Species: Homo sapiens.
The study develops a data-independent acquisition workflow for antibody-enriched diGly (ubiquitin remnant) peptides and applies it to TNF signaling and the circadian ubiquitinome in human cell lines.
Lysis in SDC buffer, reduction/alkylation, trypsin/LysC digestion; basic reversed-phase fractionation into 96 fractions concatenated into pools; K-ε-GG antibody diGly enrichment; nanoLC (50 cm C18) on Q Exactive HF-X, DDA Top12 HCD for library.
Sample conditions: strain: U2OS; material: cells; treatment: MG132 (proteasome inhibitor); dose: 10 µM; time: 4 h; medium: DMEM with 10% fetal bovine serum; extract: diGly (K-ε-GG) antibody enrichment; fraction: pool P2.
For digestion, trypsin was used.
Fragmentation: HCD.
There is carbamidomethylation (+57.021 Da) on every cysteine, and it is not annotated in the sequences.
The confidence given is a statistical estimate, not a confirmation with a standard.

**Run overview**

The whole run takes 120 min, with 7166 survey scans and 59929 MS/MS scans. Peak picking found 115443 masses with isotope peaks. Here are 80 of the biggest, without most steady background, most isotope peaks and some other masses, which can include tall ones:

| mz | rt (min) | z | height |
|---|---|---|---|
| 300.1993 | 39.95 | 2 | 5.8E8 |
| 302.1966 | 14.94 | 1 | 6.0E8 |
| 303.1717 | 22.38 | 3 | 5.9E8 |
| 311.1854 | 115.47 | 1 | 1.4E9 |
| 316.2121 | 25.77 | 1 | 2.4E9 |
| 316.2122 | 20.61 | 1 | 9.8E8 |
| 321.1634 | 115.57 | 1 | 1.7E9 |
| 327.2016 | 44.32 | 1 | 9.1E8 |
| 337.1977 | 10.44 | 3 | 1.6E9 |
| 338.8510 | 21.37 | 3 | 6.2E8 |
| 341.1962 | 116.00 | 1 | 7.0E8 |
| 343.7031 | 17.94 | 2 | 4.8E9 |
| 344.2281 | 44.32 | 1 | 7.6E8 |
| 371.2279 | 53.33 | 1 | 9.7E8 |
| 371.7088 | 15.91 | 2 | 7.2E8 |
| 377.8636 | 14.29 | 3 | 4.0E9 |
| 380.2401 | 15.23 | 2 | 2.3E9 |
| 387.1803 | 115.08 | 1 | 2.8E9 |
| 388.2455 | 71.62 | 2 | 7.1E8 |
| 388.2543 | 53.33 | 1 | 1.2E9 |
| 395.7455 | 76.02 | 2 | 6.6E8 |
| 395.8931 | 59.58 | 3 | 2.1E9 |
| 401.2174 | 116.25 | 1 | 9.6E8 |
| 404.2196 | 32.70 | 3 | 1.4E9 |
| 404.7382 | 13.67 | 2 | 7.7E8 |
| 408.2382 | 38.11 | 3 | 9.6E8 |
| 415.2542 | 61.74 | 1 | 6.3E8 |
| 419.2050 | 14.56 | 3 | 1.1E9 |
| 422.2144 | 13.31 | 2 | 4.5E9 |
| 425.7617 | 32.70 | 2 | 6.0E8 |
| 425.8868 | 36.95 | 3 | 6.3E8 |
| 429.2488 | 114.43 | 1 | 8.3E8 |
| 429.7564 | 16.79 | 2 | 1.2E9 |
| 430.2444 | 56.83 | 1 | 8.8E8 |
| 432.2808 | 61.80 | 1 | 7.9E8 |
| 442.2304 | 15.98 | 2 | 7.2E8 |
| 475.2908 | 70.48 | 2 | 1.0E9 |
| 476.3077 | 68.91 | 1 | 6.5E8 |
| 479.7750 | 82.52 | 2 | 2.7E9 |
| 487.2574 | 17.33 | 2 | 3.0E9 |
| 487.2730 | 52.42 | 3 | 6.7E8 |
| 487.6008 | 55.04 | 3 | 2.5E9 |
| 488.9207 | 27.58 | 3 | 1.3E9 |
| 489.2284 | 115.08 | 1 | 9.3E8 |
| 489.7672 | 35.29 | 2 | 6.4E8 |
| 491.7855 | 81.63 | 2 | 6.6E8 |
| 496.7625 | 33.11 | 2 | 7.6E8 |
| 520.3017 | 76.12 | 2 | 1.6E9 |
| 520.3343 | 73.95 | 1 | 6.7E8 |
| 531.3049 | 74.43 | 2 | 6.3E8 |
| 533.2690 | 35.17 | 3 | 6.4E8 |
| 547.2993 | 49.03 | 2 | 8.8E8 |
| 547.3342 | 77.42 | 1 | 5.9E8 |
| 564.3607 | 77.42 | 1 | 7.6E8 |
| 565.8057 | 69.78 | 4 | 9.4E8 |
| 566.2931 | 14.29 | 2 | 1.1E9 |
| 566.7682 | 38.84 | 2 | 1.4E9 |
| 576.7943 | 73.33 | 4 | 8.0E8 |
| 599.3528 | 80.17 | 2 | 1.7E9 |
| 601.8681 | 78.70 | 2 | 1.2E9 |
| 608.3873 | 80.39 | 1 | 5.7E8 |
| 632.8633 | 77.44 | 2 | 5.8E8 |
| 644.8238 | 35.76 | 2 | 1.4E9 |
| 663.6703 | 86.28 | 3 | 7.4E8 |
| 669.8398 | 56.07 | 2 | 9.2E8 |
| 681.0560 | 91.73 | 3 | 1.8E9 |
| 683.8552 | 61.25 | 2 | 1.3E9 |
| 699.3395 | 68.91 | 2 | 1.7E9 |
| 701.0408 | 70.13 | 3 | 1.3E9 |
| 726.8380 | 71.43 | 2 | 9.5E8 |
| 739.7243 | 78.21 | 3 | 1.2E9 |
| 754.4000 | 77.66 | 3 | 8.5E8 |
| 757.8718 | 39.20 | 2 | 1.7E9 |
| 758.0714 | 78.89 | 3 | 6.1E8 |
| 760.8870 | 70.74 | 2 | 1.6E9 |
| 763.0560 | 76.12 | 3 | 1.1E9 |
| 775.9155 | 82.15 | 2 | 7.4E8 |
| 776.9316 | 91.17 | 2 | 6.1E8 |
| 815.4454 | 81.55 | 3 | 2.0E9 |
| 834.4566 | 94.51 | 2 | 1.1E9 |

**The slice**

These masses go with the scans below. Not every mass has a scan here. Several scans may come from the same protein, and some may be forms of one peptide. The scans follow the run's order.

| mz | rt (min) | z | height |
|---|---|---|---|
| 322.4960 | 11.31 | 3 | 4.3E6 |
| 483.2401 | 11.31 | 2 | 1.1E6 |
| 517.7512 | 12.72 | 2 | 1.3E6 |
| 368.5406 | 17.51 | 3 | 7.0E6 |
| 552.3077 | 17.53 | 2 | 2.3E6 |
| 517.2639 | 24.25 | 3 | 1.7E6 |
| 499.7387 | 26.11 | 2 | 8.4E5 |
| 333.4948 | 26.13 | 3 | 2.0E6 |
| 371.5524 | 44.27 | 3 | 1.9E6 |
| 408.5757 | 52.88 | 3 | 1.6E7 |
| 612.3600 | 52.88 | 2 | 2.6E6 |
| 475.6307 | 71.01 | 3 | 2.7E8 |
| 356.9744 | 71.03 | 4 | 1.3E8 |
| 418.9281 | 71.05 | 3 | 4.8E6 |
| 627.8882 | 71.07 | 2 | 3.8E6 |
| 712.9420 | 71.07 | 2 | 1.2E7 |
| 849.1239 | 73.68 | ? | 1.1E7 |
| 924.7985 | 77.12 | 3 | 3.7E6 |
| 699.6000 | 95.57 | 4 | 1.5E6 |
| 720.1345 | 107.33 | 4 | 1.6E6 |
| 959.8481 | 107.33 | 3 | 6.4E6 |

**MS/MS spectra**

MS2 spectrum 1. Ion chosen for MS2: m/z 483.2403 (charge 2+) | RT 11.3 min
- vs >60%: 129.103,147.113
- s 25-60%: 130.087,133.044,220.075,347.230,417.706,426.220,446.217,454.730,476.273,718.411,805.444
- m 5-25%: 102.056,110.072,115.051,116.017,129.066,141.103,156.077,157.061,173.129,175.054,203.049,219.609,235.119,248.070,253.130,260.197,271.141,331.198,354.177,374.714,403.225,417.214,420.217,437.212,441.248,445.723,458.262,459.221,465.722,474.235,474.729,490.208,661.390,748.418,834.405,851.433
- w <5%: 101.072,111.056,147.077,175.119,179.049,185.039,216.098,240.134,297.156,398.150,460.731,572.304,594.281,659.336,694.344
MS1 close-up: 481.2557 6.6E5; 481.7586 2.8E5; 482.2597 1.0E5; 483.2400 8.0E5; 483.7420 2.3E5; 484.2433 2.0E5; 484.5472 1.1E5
Possible identities:
1) CSK[GG]ESLK: 0.99
From: Exosome RNA helicase MTR4 (MTREX, P42285)
Ion assignments:
102.056: immonium E
129.103: y1-H2O
130.087: y1-NH3
133.044: a1
147.113: y1
220.075: a2
248.070: b2
260.197: y2
347.230: y3
403.225: y6++
458.262: y4-H2O
459.221: int. SK[GG]E
474.235: p-H2O++
474.729: p-NH3++
476.273: y4
490.208: b3
572.304: int. K[GG]ESL
718.411: y5
805.444: y6

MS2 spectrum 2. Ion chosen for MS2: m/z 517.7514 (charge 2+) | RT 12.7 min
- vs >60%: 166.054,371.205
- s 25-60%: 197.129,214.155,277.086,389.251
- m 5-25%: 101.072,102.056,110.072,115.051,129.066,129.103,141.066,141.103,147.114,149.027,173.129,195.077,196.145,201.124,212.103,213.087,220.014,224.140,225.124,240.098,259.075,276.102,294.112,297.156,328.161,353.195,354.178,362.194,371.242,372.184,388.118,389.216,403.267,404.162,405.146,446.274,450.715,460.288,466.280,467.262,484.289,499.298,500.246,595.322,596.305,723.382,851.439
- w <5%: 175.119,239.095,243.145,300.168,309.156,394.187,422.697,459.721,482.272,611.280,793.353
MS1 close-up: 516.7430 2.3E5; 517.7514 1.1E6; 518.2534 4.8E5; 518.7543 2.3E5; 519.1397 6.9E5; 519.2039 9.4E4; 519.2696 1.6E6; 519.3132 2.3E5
Possible identities:
1) QLK[GG]EQQM[Oxidation]: 0.99
From: Protein transport protein Sec61 subunit alpha isoform 1 (SEC61A1, P61619) (or a close relative)
Ion assignments:
101.072: a1
102.056: immonium E
166.054: y1
214.155: a2
224.140: b2-H2O
225.124: b2-NH3
276.102: y2-H2O
277.086: y2-NH3
294.112: y2
362.194: b5-H2O++
404.162: y3-H2O
405.146: y3-NH3
466.280: b3-H2O
467.262: b3-NH3
484.289: b3
500.246: int. K[GG]EQ
595.322: b4-H2O
596.305: b4-NH3
723.382: b5-H2O
793.353: y5
851.439: b6-H2O

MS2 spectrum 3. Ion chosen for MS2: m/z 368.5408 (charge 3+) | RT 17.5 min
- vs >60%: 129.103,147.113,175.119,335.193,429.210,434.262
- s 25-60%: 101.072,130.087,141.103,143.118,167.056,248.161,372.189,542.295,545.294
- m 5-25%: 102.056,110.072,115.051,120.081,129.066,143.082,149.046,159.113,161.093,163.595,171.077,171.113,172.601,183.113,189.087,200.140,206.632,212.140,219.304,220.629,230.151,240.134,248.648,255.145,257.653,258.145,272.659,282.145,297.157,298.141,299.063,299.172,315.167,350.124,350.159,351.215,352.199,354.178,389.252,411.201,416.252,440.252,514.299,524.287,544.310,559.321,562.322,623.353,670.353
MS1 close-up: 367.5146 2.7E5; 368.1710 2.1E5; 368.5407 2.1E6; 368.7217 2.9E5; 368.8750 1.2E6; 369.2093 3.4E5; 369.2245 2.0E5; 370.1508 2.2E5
Possible identities:
1) K[GG]EGLQVSTK: 0.99
From: Mediator of RNA polymerase II transcription subunit 12 (MED12, Q93074)
Ion assignments:
101.072: immonium Q
102.056: immonium E
129.103: y1-H2O
130.087: y1-NH3
143.118: int. GL-CO
147.113: y1
161.093: int. ST-CO
171.077: int. ST-H2O
171.113: int. GL
189.087: int. ST
230.151: y2-H2O
248.161: y2
272.659: y5-H2O++
297.157: int. QVS-H2O
299.172: int. GLQ
315.167: int. QVS
335.193: y3
354.178: b2-H2O
372.189: b2
411.201: b3-H2O
416.252: y4-H2O
429.210: b3
434.262: y4
514.299: a4
524.287: b4-H2O
542.295: b4
544.310: y5-H2O
545.294: y5-NH3
562.322: y5
670.353: b5

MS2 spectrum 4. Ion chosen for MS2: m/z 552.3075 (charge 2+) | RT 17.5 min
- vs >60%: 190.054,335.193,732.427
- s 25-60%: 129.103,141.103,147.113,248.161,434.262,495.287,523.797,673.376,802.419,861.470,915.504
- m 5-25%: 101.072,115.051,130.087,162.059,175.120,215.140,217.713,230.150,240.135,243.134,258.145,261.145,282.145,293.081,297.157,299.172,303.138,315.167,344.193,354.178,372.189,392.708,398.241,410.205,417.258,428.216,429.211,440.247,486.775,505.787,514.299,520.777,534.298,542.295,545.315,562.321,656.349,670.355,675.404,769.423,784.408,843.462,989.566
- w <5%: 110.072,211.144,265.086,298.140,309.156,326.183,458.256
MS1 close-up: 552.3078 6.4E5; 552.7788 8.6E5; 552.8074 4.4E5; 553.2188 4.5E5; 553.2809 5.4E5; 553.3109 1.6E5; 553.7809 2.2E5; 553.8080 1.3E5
The same neutral mass as scan 3, in a different charge state and at about the same time. Shared peaks include that scan's b3, b4, b5, y1, y2, y3, y4 and y5.
Possible identities:
1) K[GG]EGLQVSTK: 0.99
From: Mediator of RNA polymerase II transcription subunit 12 (MED12, Q93074)
Ion assignments:
101.072: immonium Q
129.103: y1-H2O
130.087: y1-NH3
147.113: y1
230.150: y2-H2O
248.161: y2
297.157: int. QVS-H2O
299.172: int. GLQ
315.167: int. QVS
335.193: y3
344.193: a2
354.178: b2-H2O
372.189: b2
398.241: int. GLQV
428.216: int. EGLQ
429.211: b3
434.262: y4
514.299: a4
542.295: b4
562.321: y5
670.355: b5
675.404: y6
732.427: y7
769.423: b6
843.462: y8-H2O
861.470: y8

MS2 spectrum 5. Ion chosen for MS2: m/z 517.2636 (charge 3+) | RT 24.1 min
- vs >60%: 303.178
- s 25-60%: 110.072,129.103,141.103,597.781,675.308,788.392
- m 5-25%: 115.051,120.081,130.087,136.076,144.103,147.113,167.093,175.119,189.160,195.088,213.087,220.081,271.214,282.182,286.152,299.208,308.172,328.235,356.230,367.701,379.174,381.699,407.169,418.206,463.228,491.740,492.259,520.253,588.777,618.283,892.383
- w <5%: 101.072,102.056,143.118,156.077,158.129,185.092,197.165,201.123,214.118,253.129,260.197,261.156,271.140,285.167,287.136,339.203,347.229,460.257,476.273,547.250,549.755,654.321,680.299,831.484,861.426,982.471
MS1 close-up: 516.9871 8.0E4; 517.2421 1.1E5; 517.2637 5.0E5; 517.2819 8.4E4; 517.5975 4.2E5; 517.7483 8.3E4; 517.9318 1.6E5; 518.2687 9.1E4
Possible identities:
1) K[GG]LPDGHLGAEDQR: 0.99
From: Activity-dependent neuroprotector homeobox protein 2 (ADNP2, Q6IQ32)
Ion assignments:
101.072: immonium Q
102.056: immonium E
110.072: immonium H
167.093: int. GH-CO
175.119: y1
185.092: int. PD-CO
195.088: int. GH
213.087: int. PD
285.167: y2-H2O
286.152: y2-NH3
303.178: y2
308.172: int. GHL
328.235: a2
339.203: b2-NH3
356.230: b2
381.699: b6++
407.169: int. PDGH
418.206: y3
463.228: y8++
491.740: y9++
520.253: int. PDGHL
547.250: y4
588.777: y11-H2O++
597.781: y11++
618.283: y5
654.321: y12++
675.308: y6
788.392: y7
982.471: y9

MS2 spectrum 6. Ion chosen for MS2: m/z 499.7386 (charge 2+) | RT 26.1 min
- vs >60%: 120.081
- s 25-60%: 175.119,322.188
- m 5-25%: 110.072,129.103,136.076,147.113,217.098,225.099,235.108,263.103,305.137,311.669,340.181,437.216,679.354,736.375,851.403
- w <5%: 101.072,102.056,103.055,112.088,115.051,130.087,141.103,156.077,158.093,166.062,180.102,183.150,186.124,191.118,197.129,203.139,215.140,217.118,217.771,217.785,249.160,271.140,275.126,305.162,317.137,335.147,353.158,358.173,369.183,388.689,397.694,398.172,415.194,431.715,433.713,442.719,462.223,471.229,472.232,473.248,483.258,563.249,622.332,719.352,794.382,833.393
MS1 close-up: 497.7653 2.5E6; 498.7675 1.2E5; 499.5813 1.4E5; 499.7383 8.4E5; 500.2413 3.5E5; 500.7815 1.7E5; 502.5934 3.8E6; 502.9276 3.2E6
Possible identities:
1) FDGK[GG]DFR: 0.95
From: Exosome RNA helicase MTR4 (MTREX, P42285)
Ion assignments:
112.088: immonium R-NH3
120.081: immonium F
158.093: y1-NH3
175.119: y1
235.108: a2
263.103: b2
305.162: y2-NH3
322.188: y2
340.181: y4++
358.173: int. K[GG]D
415.194: int. DGK[GG]
437.216: y3
679.354: y4
719.352: y5-NH3
736.375: y5
833.393: y6-H2O
851.403: y6

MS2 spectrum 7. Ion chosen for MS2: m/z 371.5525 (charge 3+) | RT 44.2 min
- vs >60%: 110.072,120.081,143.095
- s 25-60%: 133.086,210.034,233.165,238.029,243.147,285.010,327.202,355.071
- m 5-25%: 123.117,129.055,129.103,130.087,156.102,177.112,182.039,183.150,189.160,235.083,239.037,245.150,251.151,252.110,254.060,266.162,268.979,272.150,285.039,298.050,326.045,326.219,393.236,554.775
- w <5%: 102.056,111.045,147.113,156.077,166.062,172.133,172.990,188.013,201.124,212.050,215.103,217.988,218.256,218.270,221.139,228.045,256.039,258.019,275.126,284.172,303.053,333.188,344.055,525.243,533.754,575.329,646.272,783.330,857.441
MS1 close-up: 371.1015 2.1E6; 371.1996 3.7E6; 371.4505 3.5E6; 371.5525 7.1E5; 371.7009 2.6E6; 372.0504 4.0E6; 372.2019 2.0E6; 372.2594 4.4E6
Possible identities:
1) VDLPIK[GG]SAR: 0.30
2) something else: 0.70
From: Protein transport protein Sec61 subunit alpha isoform 1 (SEC61A1, P61619) (or a close relative), if the peptide is right
Ion assignments:
215.103: b2
333.188: y3
393.236: y6++
575.329: y4

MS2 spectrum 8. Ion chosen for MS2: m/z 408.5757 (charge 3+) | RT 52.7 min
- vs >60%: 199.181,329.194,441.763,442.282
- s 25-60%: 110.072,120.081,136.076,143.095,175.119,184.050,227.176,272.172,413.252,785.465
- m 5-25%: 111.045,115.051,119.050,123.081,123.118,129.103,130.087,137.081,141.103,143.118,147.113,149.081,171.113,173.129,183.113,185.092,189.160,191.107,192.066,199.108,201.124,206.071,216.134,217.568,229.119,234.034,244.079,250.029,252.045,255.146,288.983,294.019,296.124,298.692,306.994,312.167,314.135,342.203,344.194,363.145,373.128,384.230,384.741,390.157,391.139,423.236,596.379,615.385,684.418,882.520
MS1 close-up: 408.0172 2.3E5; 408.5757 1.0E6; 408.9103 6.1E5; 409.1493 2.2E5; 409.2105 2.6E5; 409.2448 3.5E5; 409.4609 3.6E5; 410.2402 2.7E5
Possible identities:
1) ILDPTK[GG]LGPR: 0.99
From: Inactive tyrosine-protein kinase 7 (PTK7, Q13308)
Ion assignments:
143.118: int. LG-CO
171.113: int. LG
175.119: y1
199.108: int. PT
199.181: a2
201.124: int. LD-CO
227.176: b2
229.119: int. LD
255.146: y2-NH3
272.172: y2
296.124: int. DPT-H2O
312.167: y3-NH3
314.135: int. DPT
329.194: y3
342.203: b3
344.194: int. TK[GG]
384.230: y6-H2O++
413.252: int. K[GG]LG
441.763: y7++
442.282: y4
684.418: y5
785.465: y6
882.520: y7

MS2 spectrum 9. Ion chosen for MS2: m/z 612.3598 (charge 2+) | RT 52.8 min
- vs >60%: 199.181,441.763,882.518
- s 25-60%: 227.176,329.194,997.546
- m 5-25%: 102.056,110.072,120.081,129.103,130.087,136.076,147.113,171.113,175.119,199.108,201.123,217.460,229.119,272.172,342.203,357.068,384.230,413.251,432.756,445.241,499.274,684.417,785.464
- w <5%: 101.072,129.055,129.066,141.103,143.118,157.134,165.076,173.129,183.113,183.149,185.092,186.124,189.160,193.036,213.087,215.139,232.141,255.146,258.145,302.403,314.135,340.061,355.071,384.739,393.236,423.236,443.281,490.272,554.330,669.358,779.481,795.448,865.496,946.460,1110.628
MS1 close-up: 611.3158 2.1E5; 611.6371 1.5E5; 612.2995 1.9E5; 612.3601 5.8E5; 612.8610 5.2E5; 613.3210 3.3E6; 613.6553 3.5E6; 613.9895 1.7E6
Same neutral mass as scan 8, at another charge and at about the same time. Recurring here: scan 8's b3, y1, y2, y3, y5, y6, y7 and y7++.
Possible identities:
1) ILDPTK[GG]LGPR: 0.99
From: Inactive tyrosine-protein kinase 7 (PTK7, Q13308)
Ion assignments:
143.118: int. LG-CO
171.113: int. LG
175.119: y1
185.092: int. DP-CO
199.108: int. PT
199.181: a2
201.123: int. LD-CO
213.087: int. DP
227.176: b2
229.119: int. LD
255.146: y2-NH3
272.172: y2
314.135: int. DPT
329.194: y3
342.203: b3
384.230: y6-H2O++
393.236: y6++
413.251: int. K[GG]LG
432.756: y7-H2O++
441.763: y7++
490.272: y8-H2O++
499.274: y8++
554.330: int. PTK[GG]L
684.417: y5
785.464: y6
865.496: y7-NH3
882.518: y7
997.546: y8
1110.628: y9

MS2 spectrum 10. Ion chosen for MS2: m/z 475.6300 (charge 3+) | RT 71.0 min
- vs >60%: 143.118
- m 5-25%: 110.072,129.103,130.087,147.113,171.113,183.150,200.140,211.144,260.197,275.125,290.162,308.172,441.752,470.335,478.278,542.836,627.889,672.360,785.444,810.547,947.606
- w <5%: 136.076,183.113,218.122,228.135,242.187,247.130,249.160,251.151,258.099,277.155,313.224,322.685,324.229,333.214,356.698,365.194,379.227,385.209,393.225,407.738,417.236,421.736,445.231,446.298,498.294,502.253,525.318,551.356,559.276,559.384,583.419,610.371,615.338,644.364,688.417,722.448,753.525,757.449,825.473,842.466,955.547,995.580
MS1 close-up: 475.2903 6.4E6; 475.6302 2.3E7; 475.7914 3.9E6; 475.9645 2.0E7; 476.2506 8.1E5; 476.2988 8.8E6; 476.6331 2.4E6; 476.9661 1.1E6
Possible identities:
1) GIGIHHGGLLPILK: 0.99
From: Exosome RNA helicase MTR4 (MTREX, P42285)
Ion assignments:
110.072: immonium H
129.103: y1-H2O
130.087: y1-NH3
143.118: a2
147.113: y1
171.113: b2
183.150: int. LP-CO
200.140: a3
211.144: int. LP
228.135: b3
242.187: y2-H2O
247.130: int. HH-CO
251.151: int. IH
260.197: y2
275.125: int. HH
308.172: b6++
324.229: int. LLP
365.194: b8++
421.736: b9++
445.231: int. GIHH
470.335: y4
478.278: b5
542.836: y10++
583.419: y5
615.338: b6
627.889: y12++
644.364: a7
672.360: b7
753.525: y7
810.547: y8
842.466: b9
947.606: y9
955.547: b10
Further peaks fit a co-eluting peptide: NLYIISVK (2+, m/z 475.29): y3 333.214, y4 446.298, y5 559.384, y6 722.448

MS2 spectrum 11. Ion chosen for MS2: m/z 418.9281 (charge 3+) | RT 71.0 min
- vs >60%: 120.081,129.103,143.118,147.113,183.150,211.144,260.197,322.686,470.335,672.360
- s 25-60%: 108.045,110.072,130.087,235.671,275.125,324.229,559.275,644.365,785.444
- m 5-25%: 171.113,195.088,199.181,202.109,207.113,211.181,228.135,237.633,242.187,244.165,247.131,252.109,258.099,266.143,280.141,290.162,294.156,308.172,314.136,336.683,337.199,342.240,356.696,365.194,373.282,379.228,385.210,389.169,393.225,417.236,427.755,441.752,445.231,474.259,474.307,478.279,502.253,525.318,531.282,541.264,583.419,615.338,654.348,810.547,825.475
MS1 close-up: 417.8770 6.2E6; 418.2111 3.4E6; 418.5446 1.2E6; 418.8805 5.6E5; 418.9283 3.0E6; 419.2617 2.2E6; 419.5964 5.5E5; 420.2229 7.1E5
Compared with scan 10, this peptide measures about 170.11 Da lighter. Recurring here: that scan's b2, y1, y2, y4, y5 and y8. Moved by the same mass, divided by the ion's charge: scan 10's b5 to 308.172 (b3 here), b6 to 445.231 (b4 here), b7 to 502.253 (b5 here), b8++ to 280.141 (b6++ here), b9 to 672.360 (b7 here).
Possible identities:
1) GIHHGGLLPILK: 0.99
From: Exosome RNA helicase MTR4 (MTREX, P42285)
Ion assignments:
110.072: immonium H
129.103: y1-H2O
130.087: y1-NH3
143.118: a2
147.113: y1
171.113: b2
183.150: int. LP-CO
195.088: int. HG
211.144: int. LP
228.135: int. GGL
235.671: y4++
242.187: y2-H2O
247.131: int. HH-CO
252.109: int. HGG
260.197: y2
275.125: int. HH
280.141: b6++
290.162: b3-H2O
308.172: b3
324.229: int. LLP
336.683: b7++
365.194: int. HGGL
373.282: y3
389.169: int. HHGG
393.225: b8++
417.236: a4
441.752: b9++
445.231: b4
470.335: y4
474.259: a5
474.307: y9++
502.253: b5
531.282: a6
541.264: b6-H2O
559.275: b6
583.419: y5
644.365: a7
654.348: b7-H2O
672.360: b7
785.444: b8
810.547: y8

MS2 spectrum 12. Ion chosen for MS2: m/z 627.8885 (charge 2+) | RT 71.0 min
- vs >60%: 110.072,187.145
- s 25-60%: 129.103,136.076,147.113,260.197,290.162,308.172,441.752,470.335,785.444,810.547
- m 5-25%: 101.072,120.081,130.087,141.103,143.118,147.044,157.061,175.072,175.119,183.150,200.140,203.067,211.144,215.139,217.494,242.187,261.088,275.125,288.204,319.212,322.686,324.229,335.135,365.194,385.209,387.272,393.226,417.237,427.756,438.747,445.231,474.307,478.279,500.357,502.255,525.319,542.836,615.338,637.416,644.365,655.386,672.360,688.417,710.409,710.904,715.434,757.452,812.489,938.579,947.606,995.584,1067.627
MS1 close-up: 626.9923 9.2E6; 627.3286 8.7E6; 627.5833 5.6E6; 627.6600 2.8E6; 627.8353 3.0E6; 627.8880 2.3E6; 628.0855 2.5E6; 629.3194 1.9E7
Same neutral mass as scan 11, at another charge and at about the same time. Recurring here: scan 11's b8, b8++, b9++, y1, y2, y4, y8 and y9++.
Possible identities:
1) GIHHGGLLPILK: 0.99
From: Exosome RNA helicase MTR4 (MTREX, P42285)
Ion assignments:
110.072: immonium H
129.103: y1-H2O
130.087: y1-NH3
143.118: a2
147.113: y1
183.150: int. LP-CO
211.144: int. LP
242.187: y2-H2O
260.197: y2
275.125: int. HH
290.162: b3-H2O
308.172: b3
324.229: int. LLP
365.194: int. HGGL
393.226: b8++
417.237: a4
441.752: b9++
445.231: b4
470.335: y4
474.307: y9++
502.255: b5
542.836: y10++
644.365: a7
672.360: b7
757.452: a8
785.444: b8
810.547: y8
947.606: y9
995.584: b10

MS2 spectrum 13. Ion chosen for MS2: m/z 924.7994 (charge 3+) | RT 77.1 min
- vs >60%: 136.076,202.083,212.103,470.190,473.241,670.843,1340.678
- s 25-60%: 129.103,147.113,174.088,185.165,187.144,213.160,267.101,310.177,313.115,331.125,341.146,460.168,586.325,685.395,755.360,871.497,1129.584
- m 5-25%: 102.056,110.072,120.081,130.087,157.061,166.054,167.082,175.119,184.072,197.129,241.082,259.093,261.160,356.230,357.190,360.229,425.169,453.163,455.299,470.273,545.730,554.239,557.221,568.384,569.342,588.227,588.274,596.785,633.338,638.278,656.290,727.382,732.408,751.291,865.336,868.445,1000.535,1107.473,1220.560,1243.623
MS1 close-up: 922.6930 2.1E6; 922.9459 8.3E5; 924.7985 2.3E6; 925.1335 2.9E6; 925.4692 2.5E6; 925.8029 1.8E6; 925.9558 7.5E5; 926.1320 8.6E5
Possible identities:
1) NSEEQYNK[GG]IVIPNEESVVIYYK: 0.99
From: Exosome RNA helicase MTR4 (MTREX, P42285)
Ion assignments:
102.056: immonium E
129.103: y1-H2O
130.087: y1-NH3
136.076: immonium Y
147.113: y1
174.088: a2
184.072: b2-H2O
185.165: int. IV-CO
202.083: b2
212.103: int. PN
213.160: int. IV
241.082: int. EE-H2O
259.093: int. EE
310.177: y2
313.115: b3-H2O
331.125: b3
341.146: int. PNE
356.230: int. K[GG]I
357.190: int. NK[GG]
455.299: int. K[GG]IV
460.168: b4
470.190: int. PNEE
470.273: int. NK[GG]I
473.241: y3
545.730: b8-NH3++
554.239: b8++
557.221: int. PNEES
568.384: int. K[GG]IVI
569.342: int. NK[GG]IV
586.325: y4
588.227: b5
633.338: int. YNK[GG]I
656.290: int. PNEESV
670.843: y11++
685.395: y5
727.382: y12++
751.291: b6
865.336: b7
871.497: y7
1000.535: y8
1107.473: b8
1129.584: y9
1220.560: b9
1243.623: y10
1340.678: y11

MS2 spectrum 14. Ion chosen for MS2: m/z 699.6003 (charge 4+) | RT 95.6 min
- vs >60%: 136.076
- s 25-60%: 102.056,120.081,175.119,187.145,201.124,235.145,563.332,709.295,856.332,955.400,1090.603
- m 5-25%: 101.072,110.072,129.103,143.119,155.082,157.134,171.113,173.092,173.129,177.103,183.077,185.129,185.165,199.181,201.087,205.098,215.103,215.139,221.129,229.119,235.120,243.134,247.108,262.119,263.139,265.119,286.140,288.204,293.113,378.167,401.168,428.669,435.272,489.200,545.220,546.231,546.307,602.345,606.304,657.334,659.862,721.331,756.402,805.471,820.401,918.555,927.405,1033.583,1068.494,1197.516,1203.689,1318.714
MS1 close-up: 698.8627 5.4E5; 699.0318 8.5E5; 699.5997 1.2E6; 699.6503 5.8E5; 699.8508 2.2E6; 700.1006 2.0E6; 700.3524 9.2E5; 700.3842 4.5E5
Possible identities:
1) EAEPHYM[Oxidation]VLEYVDLGDLK[GG]QFLR: 0.99
From: Inactive tyrosine-protein kinase 7 (PTK7, Q13308)
Ion assignments:
101.072: immonium Q
102.056: a1
110.072: immonium H
120.081: immonium F
136.076: immonium Y
143.119: int. LG-CO
171.113: int. LG
173.092: a2
175.119: y1
183.077: b2-H2O
201.087: b2
201.124: int. DL-CO
215.103: int. VD
215.139: int. LE-CO
229.119: int. DL
235.120: int. PH
235.145: int. YV-CO
243.134: int. LE
263.139: int. YV
265.119: int. EY-CO
286.140: int. DLG
288.204: y2
293.113: int. EY
378.167: int. YVD
401.168: int. DLGD
428.669: b7-H2O++
435.272: y3
545.220: int. PHYM[Oxidation]
546.231: b5-H2O
546.307: y4-NH3
563.332: y4
602.345: y9++
659.862: y10++
709.295: b6-H2O
805.471: y5
856.332: b7-H2O
918.555: y6
955.400: b8-H2O
1033.583: y7
1068.494: b9-H2O
1090.603: y8
1203.689: y9
1318.714: y10

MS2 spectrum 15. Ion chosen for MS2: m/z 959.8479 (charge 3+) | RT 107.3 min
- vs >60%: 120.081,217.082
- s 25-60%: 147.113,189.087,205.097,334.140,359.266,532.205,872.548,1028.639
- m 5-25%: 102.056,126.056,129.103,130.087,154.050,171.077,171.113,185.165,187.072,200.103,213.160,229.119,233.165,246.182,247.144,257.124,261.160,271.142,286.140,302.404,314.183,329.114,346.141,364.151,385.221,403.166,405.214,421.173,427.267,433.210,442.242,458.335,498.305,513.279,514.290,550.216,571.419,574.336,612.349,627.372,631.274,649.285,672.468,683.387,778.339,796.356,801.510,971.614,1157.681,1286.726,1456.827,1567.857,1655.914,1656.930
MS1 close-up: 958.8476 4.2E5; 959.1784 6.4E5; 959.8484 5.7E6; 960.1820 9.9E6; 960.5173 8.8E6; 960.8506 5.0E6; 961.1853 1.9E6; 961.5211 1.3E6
Possible identities:
1) SEFGEVFLAK[GG]AQGLEEGVAETLVLVK: 0.99
From: Inactive tyrosine-protein kinase 7 (PTK7, Q13308)
Ion assignments:
102.056: immonium E
120.081: immonium F
129.103: y1-H2O
130.087: y1-NH3
147.113: y1
171.113: int. GL
185.165: int. LV-CO
187.072: int. GE
189.087: a2
200.103: int. AQ
205.097: int. FG
213.160: int. LV
217.082: b2
229.119: int. EV
233.165: int. FL-CO
246.182: y2
247.144: int. VF
257.124: int. AQG
261.160: int. FL
286.140: int. GEV
314.183: int. AK[GG]
334.140: int. EFG
346.141: b3-H2O
359.266: y3
364.151: b3
385.221: int. AK[GG]A
403.166: b4-H2O
421.173: b4
427.267: int. LAK[GG]
433.210: int. FGEV
442.242: int. K[GG]AQ
458.335: y4
498.305: int. LAK[GG]A
513.279: int. AK[GG]AQ
532.205: b5-H2O
550.216: b5
571.419: y5
574.336: int. FLAK[GG]
631.274: b6-H2O
649.285: b6
672.468: y6
778.339: b7-H2O
796.356: b7
801.510: y7
872.548: y8
971.614: y9
1028.639: y10
1157.681: y11
1286.726: y12
1456.827: y14
1567.857: y15-NH3
1655.914: y16
1656.930: y16 13C

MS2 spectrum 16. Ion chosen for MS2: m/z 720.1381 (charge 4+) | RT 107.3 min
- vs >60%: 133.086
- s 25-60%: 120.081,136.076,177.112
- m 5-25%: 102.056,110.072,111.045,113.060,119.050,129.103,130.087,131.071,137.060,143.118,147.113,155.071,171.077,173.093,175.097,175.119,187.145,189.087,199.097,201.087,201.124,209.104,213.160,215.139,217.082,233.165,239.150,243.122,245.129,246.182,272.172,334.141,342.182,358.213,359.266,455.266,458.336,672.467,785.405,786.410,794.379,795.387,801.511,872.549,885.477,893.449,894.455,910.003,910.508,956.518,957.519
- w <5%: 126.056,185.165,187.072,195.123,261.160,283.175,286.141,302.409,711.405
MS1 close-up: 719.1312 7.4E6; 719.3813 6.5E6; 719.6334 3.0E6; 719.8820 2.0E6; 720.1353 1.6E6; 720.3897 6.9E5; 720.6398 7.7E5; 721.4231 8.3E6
Same neutral mass as scan 15, at another charge and at about the same time. Recurring here: that scan's b2, y1, y2, y3, y4, y6, y7 and y8.
Possible identities:
1) SEFGEVFLAK[GG]AQGLEEGVAETLVLVK: 0.90
From: Inactive tyrosine-protein kinase 7 (PTK7, Q13308)
Ion assignments:
102.056: immonium E
120.081: immonium F
129.103: y1-H2O
130.087: y1-NH3
147.113: y1
189.087: a2
217.082: b2
246.182: y2
286.141: int. GEV
334.141: int. EFG
359.266: y3
458.336: y4
672.467: y6
801.511: y7
872.549: y8

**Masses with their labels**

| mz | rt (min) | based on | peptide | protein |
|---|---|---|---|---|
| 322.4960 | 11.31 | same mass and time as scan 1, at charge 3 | CSK[GG]ESLK | MTREX |
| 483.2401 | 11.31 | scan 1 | CSK[GG]ESLK | MTREX |
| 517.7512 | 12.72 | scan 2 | QLK[GG]EQQM[Oxidation] | SEC61A1 (or a close relative) |
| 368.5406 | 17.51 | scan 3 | K[GG]EGLQVSTK | MED12 |
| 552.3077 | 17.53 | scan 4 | K[GG]EGLQVSTK | MED12 |
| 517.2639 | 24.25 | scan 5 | K[GG]LPDGHLGAEDQR | ADNP2 |
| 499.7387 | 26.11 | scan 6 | FDGK[GG]DFR | MTREX |
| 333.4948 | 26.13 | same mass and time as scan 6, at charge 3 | FDGK[GG]DFR | MTREX |
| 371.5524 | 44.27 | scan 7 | VDLPIK[GG]SAR (only a guess) | SEC61A1 (or a close relative), if the peptide is right |
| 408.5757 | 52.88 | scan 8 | ILDPTK[GG]LGPR | PTK7 |
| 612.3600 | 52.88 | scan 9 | ILDPTK[GG]LGPR | PTK7 |
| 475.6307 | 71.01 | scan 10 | GIGIHHGGLLPILK | MTREX |
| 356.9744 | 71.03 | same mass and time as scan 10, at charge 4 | GIGIHHGGLLPILK | MTREX |
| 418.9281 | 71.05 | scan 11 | GIHHGGLLPILK | MTREX |
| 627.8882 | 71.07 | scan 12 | GIHHGGLLPILK | MTREX |
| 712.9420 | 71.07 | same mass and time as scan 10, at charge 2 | GIGIHHGGLLPILK | MTREX |
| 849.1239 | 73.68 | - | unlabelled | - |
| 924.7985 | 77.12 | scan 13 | NSEEQYNK[GG]IVIPNEESVVIYYK | MTREX |
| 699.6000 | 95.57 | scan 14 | EAEPHYM[Oxidation]VLEYVDLGDLK[GG]QFLR | PTK7 |
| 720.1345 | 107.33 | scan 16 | SEFGEVFLAK[GG]AQGLEEGVAETLVLVK | PTK7 |
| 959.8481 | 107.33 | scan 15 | SEFGEVFLAK[GG]AQGLEEGVAETLVLVK | PTK7 |

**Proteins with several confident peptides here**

- Scans 1, 6, 10, 11, 12 and 13: 5 peptides of Exosome RNA helicase MTR4 (MTREX, P42285). These scans cover residues 451-464, 504-510, 607-628 and 702-708 of its 1042 residues.
- Scans 8, 9, 14, 15 and 16: 3 peptides of Inactive tyrosine-protein kinase 7 (PTK7, Q13308). These scans cover residues 631-640, 805-830 and 867-888 of its 1070 residues.